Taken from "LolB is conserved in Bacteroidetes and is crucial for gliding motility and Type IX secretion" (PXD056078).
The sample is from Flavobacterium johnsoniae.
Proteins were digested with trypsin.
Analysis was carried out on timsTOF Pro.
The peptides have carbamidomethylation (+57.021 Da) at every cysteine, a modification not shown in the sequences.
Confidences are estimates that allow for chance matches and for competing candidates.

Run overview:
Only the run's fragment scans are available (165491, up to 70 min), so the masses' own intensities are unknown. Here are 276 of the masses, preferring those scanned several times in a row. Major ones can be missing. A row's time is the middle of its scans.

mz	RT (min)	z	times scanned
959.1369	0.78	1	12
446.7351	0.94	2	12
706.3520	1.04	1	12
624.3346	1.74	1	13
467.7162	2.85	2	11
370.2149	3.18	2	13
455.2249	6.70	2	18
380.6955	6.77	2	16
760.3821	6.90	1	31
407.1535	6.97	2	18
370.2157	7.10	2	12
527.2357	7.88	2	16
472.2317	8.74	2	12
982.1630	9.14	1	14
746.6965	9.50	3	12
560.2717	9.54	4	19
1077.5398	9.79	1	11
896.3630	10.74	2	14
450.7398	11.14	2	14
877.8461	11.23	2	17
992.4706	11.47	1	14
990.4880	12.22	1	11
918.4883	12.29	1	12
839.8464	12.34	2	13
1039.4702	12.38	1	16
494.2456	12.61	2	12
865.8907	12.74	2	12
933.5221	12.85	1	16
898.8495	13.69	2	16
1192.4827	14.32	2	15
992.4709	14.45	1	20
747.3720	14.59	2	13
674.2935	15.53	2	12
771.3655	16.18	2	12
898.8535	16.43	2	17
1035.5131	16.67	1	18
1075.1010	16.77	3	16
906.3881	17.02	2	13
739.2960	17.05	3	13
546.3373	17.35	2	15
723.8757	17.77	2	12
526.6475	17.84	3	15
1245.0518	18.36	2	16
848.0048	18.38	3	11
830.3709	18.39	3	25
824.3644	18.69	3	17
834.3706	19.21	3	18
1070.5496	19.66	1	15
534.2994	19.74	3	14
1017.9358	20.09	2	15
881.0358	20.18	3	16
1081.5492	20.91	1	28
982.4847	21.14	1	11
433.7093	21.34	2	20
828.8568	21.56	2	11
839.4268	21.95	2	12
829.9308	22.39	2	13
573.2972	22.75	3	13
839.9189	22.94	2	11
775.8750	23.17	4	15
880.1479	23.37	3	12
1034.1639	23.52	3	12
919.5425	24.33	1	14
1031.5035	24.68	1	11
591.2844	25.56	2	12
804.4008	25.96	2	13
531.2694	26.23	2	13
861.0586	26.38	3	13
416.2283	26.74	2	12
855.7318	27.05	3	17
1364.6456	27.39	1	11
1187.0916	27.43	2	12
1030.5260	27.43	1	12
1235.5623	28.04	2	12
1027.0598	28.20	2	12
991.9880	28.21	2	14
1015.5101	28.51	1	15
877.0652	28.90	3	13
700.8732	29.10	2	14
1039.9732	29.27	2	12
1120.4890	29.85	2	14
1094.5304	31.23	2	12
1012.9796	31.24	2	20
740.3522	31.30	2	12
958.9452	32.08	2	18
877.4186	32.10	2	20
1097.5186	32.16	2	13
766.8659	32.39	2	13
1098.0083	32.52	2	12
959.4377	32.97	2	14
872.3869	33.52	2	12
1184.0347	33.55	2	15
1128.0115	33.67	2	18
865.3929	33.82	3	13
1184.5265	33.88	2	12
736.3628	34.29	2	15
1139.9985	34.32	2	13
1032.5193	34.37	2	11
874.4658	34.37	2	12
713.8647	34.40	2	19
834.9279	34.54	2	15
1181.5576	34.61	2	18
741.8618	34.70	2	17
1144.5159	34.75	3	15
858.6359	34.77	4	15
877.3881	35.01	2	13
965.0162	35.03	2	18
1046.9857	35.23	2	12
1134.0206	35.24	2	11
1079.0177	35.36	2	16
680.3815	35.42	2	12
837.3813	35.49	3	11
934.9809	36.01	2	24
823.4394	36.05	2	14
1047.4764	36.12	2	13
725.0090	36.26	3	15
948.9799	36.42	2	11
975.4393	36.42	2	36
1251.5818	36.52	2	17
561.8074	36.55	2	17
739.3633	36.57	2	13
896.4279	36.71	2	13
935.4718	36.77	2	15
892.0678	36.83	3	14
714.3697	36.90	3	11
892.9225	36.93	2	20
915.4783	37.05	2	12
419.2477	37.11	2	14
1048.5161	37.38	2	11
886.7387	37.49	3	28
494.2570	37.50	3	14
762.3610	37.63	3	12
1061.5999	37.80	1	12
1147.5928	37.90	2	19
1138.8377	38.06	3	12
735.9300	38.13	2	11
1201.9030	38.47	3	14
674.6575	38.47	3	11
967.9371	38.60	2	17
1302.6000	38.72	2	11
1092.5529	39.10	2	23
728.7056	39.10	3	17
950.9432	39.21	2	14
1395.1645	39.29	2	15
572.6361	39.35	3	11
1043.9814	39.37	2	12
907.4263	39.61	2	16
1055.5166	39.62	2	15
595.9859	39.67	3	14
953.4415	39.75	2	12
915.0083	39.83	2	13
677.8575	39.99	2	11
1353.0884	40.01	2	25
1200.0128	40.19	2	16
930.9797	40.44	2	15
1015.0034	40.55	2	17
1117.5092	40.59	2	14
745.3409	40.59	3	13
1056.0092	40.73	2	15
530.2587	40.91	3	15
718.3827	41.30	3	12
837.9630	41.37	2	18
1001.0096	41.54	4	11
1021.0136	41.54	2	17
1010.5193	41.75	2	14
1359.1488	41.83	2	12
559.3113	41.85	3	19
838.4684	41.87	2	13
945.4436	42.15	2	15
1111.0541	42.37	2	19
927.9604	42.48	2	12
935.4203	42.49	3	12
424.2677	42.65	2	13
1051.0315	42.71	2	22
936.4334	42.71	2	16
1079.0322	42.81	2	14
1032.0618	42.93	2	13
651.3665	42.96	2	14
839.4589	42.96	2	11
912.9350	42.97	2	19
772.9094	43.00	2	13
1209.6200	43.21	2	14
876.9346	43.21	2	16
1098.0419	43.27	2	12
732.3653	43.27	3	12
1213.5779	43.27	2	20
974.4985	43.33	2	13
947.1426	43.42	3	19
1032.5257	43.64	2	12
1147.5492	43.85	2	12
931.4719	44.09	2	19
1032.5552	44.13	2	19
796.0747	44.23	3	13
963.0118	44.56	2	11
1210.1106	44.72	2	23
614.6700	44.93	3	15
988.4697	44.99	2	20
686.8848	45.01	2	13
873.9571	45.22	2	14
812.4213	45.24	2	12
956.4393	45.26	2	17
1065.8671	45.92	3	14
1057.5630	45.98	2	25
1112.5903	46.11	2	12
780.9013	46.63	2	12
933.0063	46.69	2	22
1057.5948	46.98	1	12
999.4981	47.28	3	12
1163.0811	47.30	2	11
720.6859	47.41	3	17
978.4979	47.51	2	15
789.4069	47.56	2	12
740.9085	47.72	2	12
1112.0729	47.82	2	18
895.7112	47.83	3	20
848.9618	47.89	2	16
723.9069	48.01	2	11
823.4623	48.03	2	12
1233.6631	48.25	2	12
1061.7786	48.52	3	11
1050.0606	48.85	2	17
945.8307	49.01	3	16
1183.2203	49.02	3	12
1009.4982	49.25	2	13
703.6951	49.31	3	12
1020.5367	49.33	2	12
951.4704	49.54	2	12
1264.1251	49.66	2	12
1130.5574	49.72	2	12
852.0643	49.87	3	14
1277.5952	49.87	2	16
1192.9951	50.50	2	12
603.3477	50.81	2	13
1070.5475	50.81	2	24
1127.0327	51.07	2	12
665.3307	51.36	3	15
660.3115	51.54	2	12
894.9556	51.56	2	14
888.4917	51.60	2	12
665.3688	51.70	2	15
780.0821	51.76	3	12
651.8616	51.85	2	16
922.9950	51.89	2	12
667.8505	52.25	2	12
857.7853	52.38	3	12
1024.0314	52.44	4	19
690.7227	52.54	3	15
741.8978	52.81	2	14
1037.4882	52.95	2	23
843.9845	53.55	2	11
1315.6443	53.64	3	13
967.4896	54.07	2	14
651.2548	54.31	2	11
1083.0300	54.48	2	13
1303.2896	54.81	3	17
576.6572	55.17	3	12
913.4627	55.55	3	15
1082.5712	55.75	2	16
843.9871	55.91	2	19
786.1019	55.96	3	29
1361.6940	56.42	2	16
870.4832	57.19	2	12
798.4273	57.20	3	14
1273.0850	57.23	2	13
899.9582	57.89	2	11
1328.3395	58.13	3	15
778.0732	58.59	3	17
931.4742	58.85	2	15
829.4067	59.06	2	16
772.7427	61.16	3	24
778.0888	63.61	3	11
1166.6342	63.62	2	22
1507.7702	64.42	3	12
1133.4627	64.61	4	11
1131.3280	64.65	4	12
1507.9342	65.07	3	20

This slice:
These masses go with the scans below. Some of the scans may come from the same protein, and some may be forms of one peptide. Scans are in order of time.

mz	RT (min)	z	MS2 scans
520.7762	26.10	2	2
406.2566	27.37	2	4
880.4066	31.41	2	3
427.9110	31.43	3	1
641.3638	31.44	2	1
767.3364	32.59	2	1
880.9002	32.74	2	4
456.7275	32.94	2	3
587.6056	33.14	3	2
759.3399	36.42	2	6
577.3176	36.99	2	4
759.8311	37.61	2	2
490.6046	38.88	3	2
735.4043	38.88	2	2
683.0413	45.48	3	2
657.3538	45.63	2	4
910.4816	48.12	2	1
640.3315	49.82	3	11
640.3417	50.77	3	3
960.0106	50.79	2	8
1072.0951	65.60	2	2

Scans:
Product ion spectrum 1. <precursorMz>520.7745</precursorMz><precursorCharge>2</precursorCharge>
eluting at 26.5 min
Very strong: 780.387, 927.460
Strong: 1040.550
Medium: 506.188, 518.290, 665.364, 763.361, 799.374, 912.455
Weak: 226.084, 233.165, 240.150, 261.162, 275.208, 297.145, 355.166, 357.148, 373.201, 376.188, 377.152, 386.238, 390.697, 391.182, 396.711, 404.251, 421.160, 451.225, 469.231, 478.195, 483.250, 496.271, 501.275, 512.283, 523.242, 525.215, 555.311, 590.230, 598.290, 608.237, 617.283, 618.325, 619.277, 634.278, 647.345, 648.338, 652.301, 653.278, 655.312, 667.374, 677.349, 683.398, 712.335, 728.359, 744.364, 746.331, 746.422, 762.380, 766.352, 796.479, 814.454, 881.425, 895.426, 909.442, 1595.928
Candidate sequences: {"LFDFNEKK": 0.99}
Protein: Kdo domain containing protein (SAMN05444388_105263, A0A1M5P7I4)
Peak labels: {"233.165": "a2", "261.162": "b2", "275.208": "y2", "376.188": "b3", "386.238": "y3-H2O", "390.697": "y6²⁺", "404.251": "y3", "501.275": "y4-NH3", "506.188": "int. DFNE", "518.290": "y4", "619.277": "b5-H2O", "647.345": "y5-H2O", "648.338": "y5-NH3", "665.364": "y5", "762.380": "y6-H2O", "763.361": "y6-NH3", "766.352": "b6", "780.387": "y6", "909.442": "y7-H2O", "927.460": "y7", "1040.550": "p"}

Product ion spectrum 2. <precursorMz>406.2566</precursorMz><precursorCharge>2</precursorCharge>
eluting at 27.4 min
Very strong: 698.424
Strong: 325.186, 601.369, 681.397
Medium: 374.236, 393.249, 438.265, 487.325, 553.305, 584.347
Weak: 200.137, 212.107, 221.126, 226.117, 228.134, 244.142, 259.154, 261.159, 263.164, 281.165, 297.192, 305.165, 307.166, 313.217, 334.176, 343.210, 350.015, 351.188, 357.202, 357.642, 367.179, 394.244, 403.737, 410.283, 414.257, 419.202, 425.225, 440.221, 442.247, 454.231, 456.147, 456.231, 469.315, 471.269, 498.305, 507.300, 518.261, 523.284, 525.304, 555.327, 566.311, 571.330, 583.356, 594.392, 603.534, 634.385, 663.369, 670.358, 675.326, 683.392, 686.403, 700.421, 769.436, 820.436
Candidate sequences: {"IPNLINK": 0.98}
Protein: Kdo domain containing protein (SAMN05444388_105263, A0A1M5P7I4)
Peak labels: {"228.134": "int. NL", "261.159": "y2", "297.192": "a3", "325.186": "b3", "374.236": "y3", "438.265": "b4", "469.315": "y4-H2O", "487.325": "y4", "584.347": "y5-NH3", "601.369": "y5", "681.397": "y6-NH3", "698.424": "y6"}

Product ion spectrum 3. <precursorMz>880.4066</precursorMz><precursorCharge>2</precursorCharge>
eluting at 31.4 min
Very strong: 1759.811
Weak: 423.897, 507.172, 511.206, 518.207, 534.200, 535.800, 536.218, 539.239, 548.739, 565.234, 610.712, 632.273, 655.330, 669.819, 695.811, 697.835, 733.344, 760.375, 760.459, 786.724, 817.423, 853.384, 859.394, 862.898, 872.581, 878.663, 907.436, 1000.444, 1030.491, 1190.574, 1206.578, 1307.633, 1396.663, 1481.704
Candidate sequences: {"MFSSTGELFGNGDRNK": 0.90}
Protein: Kdo domain containing protein (SAMN05444388_105263, A0A1M5P7I4)
Peak labels: {"536.218": "b5-H2O", "697.835": "y13²⁺", "760.375": "y7", "853.384": "b8", "907.436": "y8", "1000.444": "b9", "1206.578": "y11", "1307.633": "y12", "1481.704": "y14", "1759.811": "p"}

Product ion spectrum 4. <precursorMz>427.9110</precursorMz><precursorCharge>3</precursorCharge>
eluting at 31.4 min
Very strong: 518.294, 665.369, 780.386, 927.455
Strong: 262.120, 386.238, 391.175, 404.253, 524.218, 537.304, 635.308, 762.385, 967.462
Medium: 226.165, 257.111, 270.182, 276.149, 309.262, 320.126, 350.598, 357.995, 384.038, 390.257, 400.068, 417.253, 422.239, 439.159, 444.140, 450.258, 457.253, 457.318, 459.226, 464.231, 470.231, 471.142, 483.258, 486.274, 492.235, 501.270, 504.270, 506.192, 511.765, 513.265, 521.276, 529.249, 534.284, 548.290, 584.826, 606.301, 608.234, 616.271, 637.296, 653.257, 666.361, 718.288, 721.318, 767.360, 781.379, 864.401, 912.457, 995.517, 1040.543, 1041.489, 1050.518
Against scan 1, the neutral mass is about 241.18 Da heavier. Shared peaks include scan 1's y3, y4, y5, y6 and y7.
Candidate sequences: {"IKLFDFNEKK": 0.99}
Protein: Kdo domain containing protein (SAMN05444388_105263, A0A1M5P7I4)
Peak labels: {"386.238": "y3-H2O", "404.253": "y3", "422.239": "p-NH3³⁺", "464.231": "y7²⁺", "501.270": "y4-NH3", "504.270": "b8²⁺", "506.192": "int. DFNE", "511.765": "y8-H2O²⁺", "518.294": "y4", "524.218": "int. FDFN", "584.826": "y9²⁺", "665.369": "y5", "762.385": "y6-H2O", "780.386": "y6", "927.455": "y7", "1040.543": "y8"}

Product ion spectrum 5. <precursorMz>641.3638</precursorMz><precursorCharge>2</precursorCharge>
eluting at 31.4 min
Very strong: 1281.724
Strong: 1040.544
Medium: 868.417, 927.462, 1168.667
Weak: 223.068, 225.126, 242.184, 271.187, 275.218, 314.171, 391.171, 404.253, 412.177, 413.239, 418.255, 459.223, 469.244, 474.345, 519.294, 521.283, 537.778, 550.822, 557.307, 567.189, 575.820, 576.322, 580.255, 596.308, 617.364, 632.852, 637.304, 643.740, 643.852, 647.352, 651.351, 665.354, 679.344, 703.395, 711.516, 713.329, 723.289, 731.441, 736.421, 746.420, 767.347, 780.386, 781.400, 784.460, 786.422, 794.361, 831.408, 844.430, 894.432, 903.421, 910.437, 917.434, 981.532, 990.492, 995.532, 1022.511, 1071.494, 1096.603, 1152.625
Same neutral mass as scan 4, in a different charge state and at about the same time. Shared peaks include scan 4's y3, y5, y6, y7 and y8.
Candidate sequences: {"IKLFDFNEKK": 0.99}
Protein: Kdo domain containing protein (SAMN05444388_105263, A0A1M5P7I4)
Peak labels: {"242.184": "b2", "404.253": "y3", "575.820": "y9-H2O²⁺", "617.364": "b5", "632.852": "p-NH3²⁺", "647.352": "y5-H2O", "665.354": "y5", "746.420": "b6-H2O", "780.386": "y6", "910.437": "y7-NH3", "927.462": "y7", "990.492": "b8-NH3", "1022.511": "y8-H2O", "1040.544": "y8", "1281.724": "p"}

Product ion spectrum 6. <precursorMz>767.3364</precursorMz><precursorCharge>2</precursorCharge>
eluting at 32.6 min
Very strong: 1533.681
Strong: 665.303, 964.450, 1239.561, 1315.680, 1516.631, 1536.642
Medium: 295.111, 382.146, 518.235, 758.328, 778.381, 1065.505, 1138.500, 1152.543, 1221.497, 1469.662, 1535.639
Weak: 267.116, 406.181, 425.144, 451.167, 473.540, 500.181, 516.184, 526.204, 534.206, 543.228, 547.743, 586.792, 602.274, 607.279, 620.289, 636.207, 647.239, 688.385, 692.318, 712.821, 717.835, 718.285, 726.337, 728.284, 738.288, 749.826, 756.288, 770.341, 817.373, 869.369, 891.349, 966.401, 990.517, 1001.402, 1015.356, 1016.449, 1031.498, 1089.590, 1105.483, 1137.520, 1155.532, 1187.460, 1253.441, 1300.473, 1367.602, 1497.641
Candidate sequences: {"M[Oxidation]FSSTGELFGNGDR": 0.99}
Protein: Kdo domain containing protein (SAMN05444388_105263, A0A1M5P7I4)
Peak labels: {"267.116": "a2", "295.111": "b2", "382.146": "b3", "451.167": "b4-H2O", "518.235": "y5", "620.289": "y12²⁺", "665.303": "y6", "738.288": "b7-H2O", "756.288": "b7", "758.328": "p-H2O²⁺", "778.381": "y7", "869.369": "b8", "964.450": "y9", "1016.449": "b9", "1065.505": "y10", "1152.543": "y11", "1239.561": "y12"}
Probably mixed in: GCPEVSSQALEDLK [z=2] - b5 543.228, y9 990.517, y10 1089.590, y12 1315.680

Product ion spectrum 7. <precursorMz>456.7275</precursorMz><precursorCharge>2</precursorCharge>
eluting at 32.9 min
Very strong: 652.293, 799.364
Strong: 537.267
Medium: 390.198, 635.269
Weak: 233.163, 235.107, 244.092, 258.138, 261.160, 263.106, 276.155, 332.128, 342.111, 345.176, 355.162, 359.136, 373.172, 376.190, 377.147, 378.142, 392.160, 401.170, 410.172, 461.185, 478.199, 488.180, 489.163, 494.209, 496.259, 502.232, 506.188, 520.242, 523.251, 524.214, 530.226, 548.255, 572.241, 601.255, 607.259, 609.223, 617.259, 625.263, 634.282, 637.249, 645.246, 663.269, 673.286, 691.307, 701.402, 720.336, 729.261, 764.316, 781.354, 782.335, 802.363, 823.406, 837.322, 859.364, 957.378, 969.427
Relative to scan 1, the neutral mass is about 128.09 Da lighter. Recurring here: scan 1's b2 and b3. Shifted by that mass: scan 1's y3 to 276.155 (y2 here), y4 to 390.198 (y3 here), y5 to 537.267 (y4 here), y6 to 652.293 (y5 here), y7 to 799.364 (y6 here).
Candidate sequences: {"LFDFNEK": 0.99}
Protein: Kdo domain containing protein (SAMN05444388_105263, A0A1M5P7I4)
Peak labels: {"233.163": "a2", "244.092": "int. NE", "261.160": "b2", "276.155": "y2", "373.172": "y3-NH3", "376.190": "b3", "377.147": "int. DFN", "390.198": "y3", "410.172": "int. FDF", "506.188": "int. DFNE", "520.242": "y4-NH3", "523.251": "b4", "524.214": "int. FDFN", "537.267": "y4", "634.282": "y5-H2O", "635.269": "y5-NH3", "652.293": "y5", "781.354": "y6-H2O", "782.335": "y6-NH3", "799.364": "y6"}

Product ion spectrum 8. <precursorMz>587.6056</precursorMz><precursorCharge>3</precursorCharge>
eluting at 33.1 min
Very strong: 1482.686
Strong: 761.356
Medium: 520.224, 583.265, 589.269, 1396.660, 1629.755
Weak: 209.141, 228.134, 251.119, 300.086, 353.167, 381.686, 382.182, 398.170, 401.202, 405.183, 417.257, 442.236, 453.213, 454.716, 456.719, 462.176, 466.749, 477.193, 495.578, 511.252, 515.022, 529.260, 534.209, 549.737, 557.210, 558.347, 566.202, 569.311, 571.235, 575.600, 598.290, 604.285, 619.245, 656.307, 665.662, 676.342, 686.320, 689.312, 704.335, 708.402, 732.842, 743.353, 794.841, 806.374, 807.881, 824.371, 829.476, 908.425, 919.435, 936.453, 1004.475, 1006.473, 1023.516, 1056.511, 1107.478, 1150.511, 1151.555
Against scan 3, the neutral mass is about 1.00 Da heavier. Moved by the same mass: scan 3's y7 to 761.356, y8 to 908.425, y14 to 1482.686.
Candidate sequences: {"MFSSTGELFGN[Deamidated]GDRNK": 0.90}
Protein: Kdo domain containing protein (SAMN05444388_105263, A0A1M5P7I4)
Peak labels: {"251.119": "a2", "401.202": "int. TGEL", "417.257": "y3", "454.716": "y8²⁺", "604.285": "y11²⁺", "686.320": "y6-H2O", "704.335": "y6", "732.842": "y14-H2O²⁺", "761.356": "y7", "806.374": "y15-H2O²⁺", "908.425": "y8", "1004.475": "y9-NH3", "1482.686": "y14", "1629.755": "y15"}

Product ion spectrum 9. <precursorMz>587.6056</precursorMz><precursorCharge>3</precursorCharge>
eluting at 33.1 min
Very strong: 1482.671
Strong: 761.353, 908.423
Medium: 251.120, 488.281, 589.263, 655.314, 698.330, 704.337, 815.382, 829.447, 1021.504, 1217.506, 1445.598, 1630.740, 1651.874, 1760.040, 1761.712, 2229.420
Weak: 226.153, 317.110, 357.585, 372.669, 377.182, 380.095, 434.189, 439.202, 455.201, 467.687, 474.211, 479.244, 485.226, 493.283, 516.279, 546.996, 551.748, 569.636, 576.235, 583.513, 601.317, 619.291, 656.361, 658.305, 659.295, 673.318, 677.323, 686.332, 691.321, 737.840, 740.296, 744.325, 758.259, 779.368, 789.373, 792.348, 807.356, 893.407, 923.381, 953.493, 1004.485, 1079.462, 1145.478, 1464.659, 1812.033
Candidate sequences: {"MFSSTGELFGN[Deamidated]GDRNK": 0.40, "MFSSTGELFGNGDRN[Deamidated]K": 0.30}
The site of the modification is ambiguous.
Protein: Kdo domain containing protein (SAMN05444388_105263, A0A1M5P7I4), if the peptide is right
Peak labels for the leading candidate: {"251.120": "a2", "372.669": "y7-NH3²⁺", "686.332": "y6-H2O", "698.330": "y13²⁺", "704.337": "y6", "740.296": "b7", "744.325": "y7-NH3", "761.353": "y7", "815.382": "y15²⁺", "908.423": "y8", "1004.485": "y9-NH3", "1021.504": "y9", "1464.659": "y14-H2O", "1482.671": "y14"}

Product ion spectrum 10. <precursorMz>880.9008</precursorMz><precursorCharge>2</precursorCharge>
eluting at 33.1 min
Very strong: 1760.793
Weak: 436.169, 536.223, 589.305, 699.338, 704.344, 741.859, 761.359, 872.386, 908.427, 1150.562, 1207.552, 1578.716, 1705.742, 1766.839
The same neutral mass as scan 8, in a different charge state and at about the same time. Recurring here: that scan's y6, y7 and y8.
Candidate sequences: {"MFSSTGELFGN[Deamidated]GDRNK": 0.85}
Protein: Kdo domain containing protein (SAMN05444388_105263, A0A1M5P7I4)
Peak labels: {"536.223": "b5-H2O", "589.305": "y5", "704.344": "y6", "741.859": "y14²⁺", "761.359": "y7", "872.386": "p-NH3²⁺", "908.427": "y8", "1150.562": "y10", "1207.552": "y11", "1760.793": "p"}

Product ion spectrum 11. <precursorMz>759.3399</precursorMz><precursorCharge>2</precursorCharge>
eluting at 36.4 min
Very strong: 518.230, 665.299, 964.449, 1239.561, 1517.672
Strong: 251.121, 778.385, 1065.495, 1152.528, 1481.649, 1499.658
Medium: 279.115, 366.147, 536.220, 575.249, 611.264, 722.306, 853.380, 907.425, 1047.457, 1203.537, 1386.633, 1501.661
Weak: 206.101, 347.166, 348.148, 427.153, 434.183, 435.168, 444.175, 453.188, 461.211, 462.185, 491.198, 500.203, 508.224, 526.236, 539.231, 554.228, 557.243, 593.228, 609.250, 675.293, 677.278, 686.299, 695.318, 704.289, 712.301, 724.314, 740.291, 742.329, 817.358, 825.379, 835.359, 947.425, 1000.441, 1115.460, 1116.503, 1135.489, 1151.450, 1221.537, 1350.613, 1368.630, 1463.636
Against scan 6, this peptide measures about 15.99 Da lighter. The peaks in common include that scan's y5, y6, y7, y9, y10, y11 and y12. Moved by the same mass: that scan's b2 to 279.115, b3 to 366.147, b7 to 740.291, b8 to 853.380, b9 to 1000.441.
Candidate sequences: {"MFSSTGELFGNGDR": 0.99}
Protein: Kdo domain containing protein (SAMN05444388_105263, A0A1M5P7I4)
Peak labels: {"251.121": "a2", "279.115": "b2", "347.166": "y3", "366.147": "b3", "435.168": "b4-H2O", "461.211": "y4", "518.230": "y5", "526.236": "a5", "536.220": "b5-H2O", "554.228": "b5", "665.299": "y6", "712.301": "a7", "740.291": "b7", "778.385": "y7", "825.379": "a8", "835.359": "b8-H2O", "853.380": "b8", "907.425": "y8", "947.425": "y9-NH3", "964.449": "y9", "1000.441": "b9", "1065.495": "y10", "1135.489": "y11-NH3", "1152.528": "y11", "1221.537": "y12-H2O", "1239.561": "y12", "1368.630": "y13-H2O", "1386.633": "y13", "1517.672": "p"}

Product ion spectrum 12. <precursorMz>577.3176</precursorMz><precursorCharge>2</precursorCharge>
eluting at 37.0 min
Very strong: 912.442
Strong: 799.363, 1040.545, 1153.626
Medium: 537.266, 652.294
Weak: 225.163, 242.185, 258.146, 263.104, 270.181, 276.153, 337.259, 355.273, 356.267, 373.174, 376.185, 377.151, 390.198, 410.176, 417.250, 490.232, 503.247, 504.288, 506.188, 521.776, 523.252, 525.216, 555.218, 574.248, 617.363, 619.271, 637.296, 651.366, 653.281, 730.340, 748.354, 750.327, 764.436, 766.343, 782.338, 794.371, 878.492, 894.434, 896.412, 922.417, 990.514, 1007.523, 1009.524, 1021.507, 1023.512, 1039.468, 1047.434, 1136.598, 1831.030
Against scan 4, the neutral mass is about 128.09 Da lighter. Moved by the same mass: scan 4's y4 to 390.198 (y3 here), y5 to 537.266 (y4 here), y6 to 652.294 (y5 here), y7 to 799.363 (y6 here), y8 to 912.442 (y7 here).
Candidate sequences: {"IKLFDFNEK": 0.99}
Protein: Kdo domain containing protein (SAMN05444388_105263, A0A1M5P7I4)
Peak labels: {"225.163": "b2-NH3", "242.185": "b2", "258.146": "y2-H2O", "263.104": "int. FD", "276.153": "y2", "337.259": "b3-H2O", "355.273": "b3", "373.174": "y3-NH3", "376.185": "int. LFD", "390.198": "y3", "506.188": "int. DFNE", "523.252": "int. LFDF", "537.266": "y4", "617.363": "b5", "652.294": "y5", "764.436": "b6", "782.338": "y6-NH3", "799.363": "y6", "878.492": "b7", "894.434": "y7-H2O", "912.442": "y7", "1007.523": "b8", "1023.512": "y8-NH3", "1040.545": "y8", "1153.626": "p"}

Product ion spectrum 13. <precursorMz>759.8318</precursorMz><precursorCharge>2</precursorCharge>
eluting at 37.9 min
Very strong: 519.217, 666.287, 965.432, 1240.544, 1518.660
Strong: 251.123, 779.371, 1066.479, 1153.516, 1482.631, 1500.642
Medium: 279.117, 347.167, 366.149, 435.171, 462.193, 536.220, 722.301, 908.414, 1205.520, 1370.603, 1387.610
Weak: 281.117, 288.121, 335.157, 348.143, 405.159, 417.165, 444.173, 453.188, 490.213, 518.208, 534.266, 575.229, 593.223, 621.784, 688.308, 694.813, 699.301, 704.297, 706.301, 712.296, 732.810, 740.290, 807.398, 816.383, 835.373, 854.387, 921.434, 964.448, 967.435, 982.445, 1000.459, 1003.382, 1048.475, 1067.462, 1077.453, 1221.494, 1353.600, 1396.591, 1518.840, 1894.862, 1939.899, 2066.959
Relative to scan 11, this peptide measures about 0.98 Da heavier. Shared peaks include scan 11's b2, b3, b7, b9 and y3. Shifted by that mass: scan 11's y4 to 462.193, y5 to 519.217, y6 to 666.287, y7 to 779.371, y8 to 908.414.
Candidate sequences: {"MFSSTGELFGN[Deamidated]GDR": 0.99}
Protein: Kdo domain containing protein (SAMN05444388_105263, A0A1M5P7I4)
Peak labels: {"251.123": "a2", "279.117": "b2", "288.121": "int. TGE", "347.167": "y3", "348.143": "b3-H2O", "366.149": "b3", "435.171": "b4-H2O", "453.188": "b4", "462.193": "y4", "519.217": "y5", "536.220": "b5-H2O", "666.287": "y6", "712.296": "a7", "740.290": "b7", "779.371": "y7", "835.373": "b8-H2O", "908.414": "y8", "965.432": "y9", "982.445": "b9-H2O", "1000.459": "b9", "1048.475": "y10-H2O", "1066.479": "y10", "1153.516": "y11", "1240.544": "y12", "1370.603": "y13-NH3", "1387.610": "y13", "1518.660": "p"}

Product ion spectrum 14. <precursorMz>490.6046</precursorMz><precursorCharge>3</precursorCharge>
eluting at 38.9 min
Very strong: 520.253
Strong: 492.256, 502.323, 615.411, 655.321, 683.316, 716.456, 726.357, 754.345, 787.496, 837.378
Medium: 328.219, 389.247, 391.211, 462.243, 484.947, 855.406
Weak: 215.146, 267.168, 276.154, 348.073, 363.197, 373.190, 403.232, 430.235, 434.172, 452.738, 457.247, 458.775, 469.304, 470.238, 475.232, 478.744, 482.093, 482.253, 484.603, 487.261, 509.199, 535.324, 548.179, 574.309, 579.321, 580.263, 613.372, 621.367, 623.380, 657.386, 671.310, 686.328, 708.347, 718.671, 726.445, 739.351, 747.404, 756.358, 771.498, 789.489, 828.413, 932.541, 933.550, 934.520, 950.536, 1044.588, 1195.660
Candidate sequences: {"RSFEYATILLEK": 0.99}
Protein: Kdo domain containing protein (SAMN05444388_105263, A0A1M5P7I4)
Peak labels: {"276.154": "y2", "389.247": "y3", "391.211": "b3", "469.304": "int. ILLE", "484.603": "p-H2O³⁺", "492.256": "a4", "502.323": "y4", "520.253": "b4", "615.411": "y5", "655.321": "a5", "683.316": "b5", "716.456": "y6", "726.357": "a6", "754.345": "b6", "787.496": "y7", "837.378": "b7-H2O", "855.406": "b7", "932.541": "y8-H2O"}

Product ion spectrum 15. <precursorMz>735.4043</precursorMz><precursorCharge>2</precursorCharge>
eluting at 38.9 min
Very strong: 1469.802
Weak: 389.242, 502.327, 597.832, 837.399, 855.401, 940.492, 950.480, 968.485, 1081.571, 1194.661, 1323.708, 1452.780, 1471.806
Same neutral mass as scan 14, at another charge and at about the same time. Shared peaks include scan 14's b7, y3 and y4.
Candidate sequences: {"RSFEYATILLEK": 0.90}
Protein: Kdo domain containing protein (SAMN05444388_105263, A0A1M5P7I4)
Peak labels: {"389.242": "y3", "502.327": "y4", "597.832": "b10²⁺", "837.399": "b7-H2O", "855.401": "b7", "940.492": "a8", "950.480": "b8-H2O", "968.485": "b8", "1081.571": "b9", "1194.661": "b10", "1323.708": "b11", "1469.802": "p"}

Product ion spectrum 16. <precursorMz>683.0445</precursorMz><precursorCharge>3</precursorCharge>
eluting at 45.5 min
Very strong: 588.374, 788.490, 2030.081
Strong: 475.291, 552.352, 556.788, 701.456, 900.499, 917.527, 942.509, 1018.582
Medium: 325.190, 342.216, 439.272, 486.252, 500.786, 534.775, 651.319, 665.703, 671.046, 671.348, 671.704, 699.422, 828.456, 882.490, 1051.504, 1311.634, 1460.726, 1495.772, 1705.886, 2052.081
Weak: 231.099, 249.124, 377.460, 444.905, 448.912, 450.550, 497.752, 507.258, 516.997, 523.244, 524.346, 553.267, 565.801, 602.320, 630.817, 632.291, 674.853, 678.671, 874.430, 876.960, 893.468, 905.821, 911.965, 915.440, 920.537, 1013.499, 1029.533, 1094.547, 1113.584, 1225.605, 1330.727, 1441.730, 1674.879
Candidate sequences: {"KVNPIFENSTESILNTIK": 0.99}
Protein: Kdo domain containing protein (SAMN05444388_105263, A0A1M5P7I4)
Peak labels: {"231.099": "int. TE", "325.190": "b3-NH3", "342.216": "b3", "439.272": "b4", "475.291": "y4", "500.786": "y9-H2O²⁺", "552.352": "b5", "556.788": "b10-H2O²⁺", "565.801": "b10²⁺", "588.374": "y5", "674.853": "y12²⁺", "699.422": "b6", "701.456": "y6", "788.490": "y7", "828.456": "b7", "900.499": "y8-NH3", "917.527": "y8", "942.509": "b8", "1018.582": "y9", "1029.533": "b9", "1441.730": "b13-H2O", "1495.772": "y13", "1705.886": "y15"}

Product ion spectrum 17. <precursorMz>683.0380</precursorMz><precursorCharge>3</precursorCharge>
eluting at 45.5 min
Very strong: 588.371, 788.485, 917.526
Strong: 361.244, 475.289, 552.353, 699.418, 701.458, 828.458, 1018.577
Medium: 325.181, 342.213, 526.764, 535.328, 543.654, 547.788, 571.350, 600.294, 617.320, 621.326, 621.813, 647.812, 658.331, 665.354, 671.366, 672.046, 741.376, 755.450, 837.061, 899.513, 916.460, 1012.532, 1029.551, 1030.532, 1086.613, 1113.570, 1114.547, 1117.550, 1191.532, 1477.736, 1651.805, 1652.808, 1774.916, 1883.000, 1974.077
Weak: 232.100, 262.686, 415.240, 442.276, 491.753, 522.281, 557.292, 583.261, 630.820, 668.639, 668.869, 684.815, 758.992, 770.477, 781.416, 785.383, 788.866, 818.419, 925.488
The same precursor as scan 16 and at about the same time. The peaks in common include scan 16's b7, b9, y4, y5, y6, y7, y8 and y9.
Candidate sequences: {"KVNPIFENSTESILNTIK": 0.99}
Protein: Kdo domain containing protein (SAMN05444388_105263, A0A1M5P7I4)
Peak labels: {"325.181": "b3-NH3", "342.213": "b3", "361.244": "y3", "475.289": "y4", "535.328": "b5-NH3", "552.353": "b5", "557.292": "b10-NH3²⁺", "571.350": "y5-NH3", "588.371": "y5", "621.813": "b11-NH3²⁺", "699.418": "b6", "701.458": "y6", "770.477": "y7-H2O", "788.485": "y7", "828.458": "b7", "899.513": "y8-H2O", "917.526": "y8", "925.488": "b8-NH3", "1018.577": "y9", "1029.551": "b9", "1113.570": "b10-NH3", "1477.736": "y13-H2O", "1883.000": "b17-H2O"}

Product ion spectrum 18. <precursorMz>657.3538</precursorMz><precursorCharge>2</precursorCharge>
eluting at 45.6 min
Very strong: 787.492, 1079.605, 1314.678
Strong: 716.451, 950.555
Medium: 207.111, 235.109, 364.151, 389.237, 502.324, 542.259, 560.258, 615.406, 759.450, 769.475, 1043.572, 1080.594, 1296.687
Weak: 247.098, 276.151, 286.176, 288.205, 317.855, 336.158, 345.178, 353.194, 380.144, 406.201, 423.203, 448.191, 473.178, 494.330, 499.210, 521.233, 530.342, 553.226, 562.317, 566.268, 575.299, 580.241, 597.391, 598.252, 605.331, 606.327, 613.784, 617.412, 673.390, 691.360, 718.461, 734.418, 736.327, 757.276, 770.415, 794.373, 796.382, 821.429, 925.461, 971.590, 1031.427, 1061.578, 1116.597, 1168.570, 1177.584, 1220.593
Compared with scan 14, the neutral mass is about 156.10 Da lighter. The peaks in common include that scan's y2, y3, y4, y5, y6 and y7. Moved by the same mass: that scan's b3 to 235.109 (b2 here), b4 to 364.151 (b3 here), b6 to 598.252 (b5 here).
Candidate sequences: {"SFEYATILLEK": 0.99}
Protein: Kdo domain containing protein (SAMN05444388_105263, A0A1M5P7I4)
Peak labels: {"207.111": "a2", "235.109": "b2", "276.151": "y2", "286.176": "int. ATI", "336.158": "a3", "364.151": "b3", "389.237": "y3", "502.324": "y4", "580.241": "b5-H2O", "597.391": "y5-H2O", "598.252": "b5", "605.331": "y10-NH3²⁺", "615.406": "y5", "716.451": "y6", "769.475": "y7-H2O", "787.492": "y7", "794.373": "b7-H2O", "925.461": "b8", "950.555": "y8", "1061.578": "y9-H2O", "1079.605": "y9"}

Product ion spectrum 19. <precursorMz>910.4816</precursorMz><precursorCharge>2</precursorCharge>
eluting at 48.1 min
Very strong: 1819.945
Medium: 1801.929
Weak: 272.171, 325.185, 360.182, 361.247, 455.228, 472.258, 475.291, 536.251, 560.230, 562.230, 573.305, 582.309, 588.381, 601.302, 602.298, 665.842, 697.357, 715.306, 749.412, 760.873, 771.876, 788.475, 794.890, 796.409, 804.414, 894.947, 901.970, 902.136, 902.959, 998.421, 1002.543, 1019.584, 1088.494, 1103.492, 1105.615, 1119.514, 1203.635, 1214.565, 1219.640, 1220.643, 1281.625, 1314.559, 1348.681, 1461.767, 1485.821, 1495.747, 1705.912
Against scan 17, the neutral mass is about 227.14 Da lighter. The peaks in common include scan 17's y3, y4, y5 and y7. Shifted by that mass: scan 17's b7 to 601.302 (b5 here).
Candidate sequences: {"NPIFENSTESILNTIK": 0.99}
Protein: Kdo domain containing protein (SAMN05444388_105263, A0A1M5P7I4)
Peak labels: {"325.185": "b3", "361.247": "y3", "455.228": "b4-NH3", "472.258": "b4", "475.291": "y4", "573.305": "a5", "588.381": "y5", "601.302": "b5", "665.842": "y12-H2O²⁺", "788.475": "y7", "796.409": "y14-NH3²⁺", "901.970": "p-NH3²⁺", "1105.615": "y10", "1119.514": "b10", "1214.565": "b11-H2O", "1219.640": "y11", "1220.643": "y11 iso1", "1348.681": "y12", "1495.747": "y13", "1705.912": "y15", "1819.945": "p"}

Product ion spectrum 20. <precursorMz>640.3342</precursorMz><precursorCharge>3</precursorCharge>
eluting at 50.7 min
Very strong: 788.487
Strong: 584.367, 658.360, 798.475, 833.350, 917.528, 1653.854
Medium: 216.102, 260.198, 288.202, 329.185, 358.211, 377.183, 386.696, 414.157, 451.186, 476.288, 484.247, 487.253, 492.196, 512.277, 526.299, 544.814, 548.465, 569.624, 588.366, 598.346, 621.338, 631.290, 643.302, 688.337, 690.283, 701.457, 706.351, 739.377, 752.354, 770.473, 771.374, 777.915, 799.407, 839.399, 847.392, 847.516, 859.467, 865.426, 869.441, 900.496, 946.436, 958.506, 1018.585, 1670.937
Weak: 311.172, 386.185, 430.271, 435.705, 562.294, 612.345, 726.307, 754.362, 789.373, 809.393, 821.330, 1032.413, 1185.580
Against scan 17, this peptide measures about 128.11 Da lighter. Recurring here: scan 17's y5, y6, y7, y8 and y9.
Candidate sequences: {"VNPIFENSTESILNTIK": 0.90}
Protein: Kdo domain containing protein (SAMN05444388_105263, A0A1M5P7I4)
Peak labels: {"260.198": "y2", "311.172": "b3", "329.185": "int. LNT", "358.211": "int. PIF", "487.253": "int. PIFE", "588.366": "y5", "701.457": "y6", "739.377": "y13-H2O²⁺", "770.473": "y7-H2O", "788.487": "y7", "900.496": "y8-NH3", "917.528": "y8", "1018.585": "y9"}

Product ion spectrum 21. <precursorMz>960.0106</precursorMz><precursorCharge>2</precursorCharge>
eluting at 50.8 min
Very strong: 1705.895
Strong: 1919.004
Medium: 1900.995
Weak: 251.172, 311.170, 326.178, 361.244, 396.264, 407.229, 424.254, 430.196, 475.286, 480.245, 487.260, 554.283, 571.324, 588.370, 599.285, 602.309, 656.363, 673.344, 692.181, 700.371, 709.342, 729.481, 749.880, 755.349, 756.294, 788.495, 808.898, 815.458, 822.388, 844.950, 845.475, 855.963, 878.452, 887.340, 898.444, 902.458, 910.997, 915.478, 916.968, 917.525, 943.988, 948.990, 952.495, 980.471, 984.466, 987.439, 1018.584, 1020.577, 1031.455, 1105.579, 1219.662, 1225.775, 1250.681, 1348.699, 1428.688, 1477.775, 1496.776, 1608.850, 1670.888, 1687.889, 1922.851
Same neutral mass as scan 20, at another charge and at about the same time. Recurring here: scan 20's b3, y5, y7, y8 and y9.
Candidate sequences: {"VNPIFENSTESILNTIK": 0.99}
Protein: Kdo domain containing protein (SAMN05444388_105263, A0A1M5P7I4)
Peak labels: {"311.170": "b3", "361.244": "y3", "407.229": "b4-NH3", "424.254": "b4", "475.286": "y4", "571.324": "b5", "588.370": "y5", "700.371": "b6", "788.495": "y7", "844.950": "y15-NH3²⁺", "917.525": "y8", "984.466": "b9-H2O", "1018.584": "y9", "1219.662": "y11", "1348.699": "y12", "1477.775": "y13-H2O", "1608.850": "y14", "1687.889": "y15-H2O", "1705.895": "y15", "1919.004": "p"}

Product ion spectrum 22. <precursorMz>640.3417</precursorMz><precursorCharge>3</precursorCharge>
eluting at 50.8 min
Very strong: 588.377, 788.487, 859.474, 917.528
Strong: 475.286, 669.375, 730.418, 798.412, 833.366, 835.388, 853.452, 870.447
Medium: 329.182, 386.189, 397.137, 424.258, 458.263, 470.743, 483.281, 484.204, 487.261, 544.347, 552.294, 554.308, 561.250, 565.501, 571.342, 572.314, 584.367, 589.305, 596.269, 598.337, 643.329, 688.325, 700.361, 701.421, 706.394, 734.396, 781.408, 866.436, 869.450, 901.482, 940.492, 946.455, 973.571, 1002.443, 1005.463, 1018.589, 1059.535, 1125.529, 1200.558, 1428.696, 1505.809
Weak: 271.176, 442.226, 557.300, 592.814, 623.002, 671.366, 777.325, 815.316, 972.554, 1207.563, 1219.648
Same neutral mass as scan 21, at another charge and at about the same time. Recurring here: that scan's b4, b6, y4, y5, y7, y8 and y11.
Candidate sequences: {"VNPIFENSTESILNTIK": 0.99}
Protein: Kdo domain containing protein (SAMN05444388_105263, A0A1M5P7I4)
Peak labels: {"329.182": "int. LNT", "424.258": "b4", "458.263": "y4-NH3", "475.286": "y4", "571.342": "y5-NH3", "588.377": "y5", "688.325": "int. PIFENS", "700.361": "b6", "788.487": "y7", "853.452": "y15²⁺", "917.528": "y8", "1200.558": "b11-H2O", "1219.648": "y11"}
Probably mixed in: SKEIYLMNAAEAYFLR [z=3] - y4 598.337, y5 669.375, y6 798.412, y7 869.450, y8 940.492

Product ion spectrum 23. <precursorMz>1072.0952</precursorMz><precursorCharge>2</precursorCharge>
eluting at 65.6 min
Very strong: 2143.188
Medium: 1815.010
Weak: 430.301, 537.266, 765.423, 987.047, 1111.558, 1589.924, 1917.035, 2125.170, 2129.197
Candidate sequences: {"GIGTPEPIAFLENFNILGLK": 0.60}
Protein: Kdo domain containing protein (SAMN05444388_105263, A0A1M5P7I4), if the peptide is right
Peak labels: {"430.301": "y4", "537.266": "b6-H2O", "765.423": "b8", "987.047": "y18²⁺", "1815.010": "y16", "2143.188": "p"}

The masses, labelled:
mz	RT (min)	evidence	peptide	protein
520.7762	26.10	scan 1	LFDFNEKK	Kdo domain containing protein (A0A1M5P7I4)
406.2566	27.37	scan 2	IPNLINK	Kdo domain containing protein (A0A1M5P7I4)
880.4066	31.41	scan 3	MFSSTGELFGNGDRNK	Kdo domain containing protein (A0A1M5P7I4)
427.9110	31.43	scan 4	IKLFDFNEKK	Kdo domain containing protein (A0A1M5P7I4)
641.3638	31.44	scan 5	IKLFDFNEKK	Kdo domain containing protein (A0A1M5P7I4)
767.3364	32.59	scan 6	M[Oxidation]FSSTGELFGNGDR	Kdo domain containing protein (A0A1M5P7I4)
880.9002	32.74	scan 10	MFSSTGELFGN[Deamidated]GDRNK	Kdo domain containing protein (A0A1M5P7I4)
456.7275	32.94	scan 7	LFDFNEK	Kdo domain containing protein (A0A1M5P7I4)
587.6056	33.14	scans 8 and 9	MFSSTGELFGN[Deamidated]GDRNK	Kdo domain containing protein (A0A1M5P7I4)
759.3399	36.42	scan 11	MFSSTGELFGNGDR	Kdo domain containing protein (A0A1M5P7I4)
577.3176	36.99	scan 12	IKLFDFNEK	Kdo domain containing protein (A0A1M5P7I4)
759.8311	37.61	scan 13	MFSSTGELFGN[Deamidated]GDR	Kdo domain containing protein (A0A1M5P7I4)
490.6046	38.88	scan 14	RSFEYATILLEK	Kdo domain containing protein (A0A1M5P7I4)
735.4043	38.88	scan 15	RSFEYATILLEK	Kdo domain containing protein (A0A1M5P7I4)
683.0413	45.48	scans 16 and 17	KVNPIFENSTESILNTIK	Kdo domain containing protein (A0A1M5P7I4)
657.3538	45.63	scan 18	SFEYATILLEK	Kdo domain containing protein (A0A1M5P7I4)
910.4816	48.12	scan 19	NPIFENSTESILNTIK	Kdo domain containing protein (A0A1M5P7I4)
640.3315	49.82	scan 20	VNPIFENSTESILNTIK	Kdo domain containing protein (A0A1M5P7I4)
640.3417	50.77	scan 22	VNPIFENSTESILNTIK	Kdo domain containing protein (A0A1M5P7I4)
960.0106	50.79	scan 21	VNPIFENSTESILNTIK	Kdo domain containing protein (A0A1M5P7I4)
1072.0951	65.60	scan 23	GIGTPEPIAFLENFNILGLK (uncertain)	Kdo domain containing protein (A0A1M5P7I4), if the peptide is right

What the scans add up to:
- Scans 1, 2, 3, 4, 5, 6, 7, 8, 10, 11, 12, 13, 14, 15, 16, 17, 18, 19, 20, 21 and 22: 12 peptides of Kdo domain containing protein (SAMN05444388_105263, A0A1M5P7I4). These scans cover residues 4-47, 55-61 and 74-85 of its 255 residues. Scans 9 and 23 may belong here too.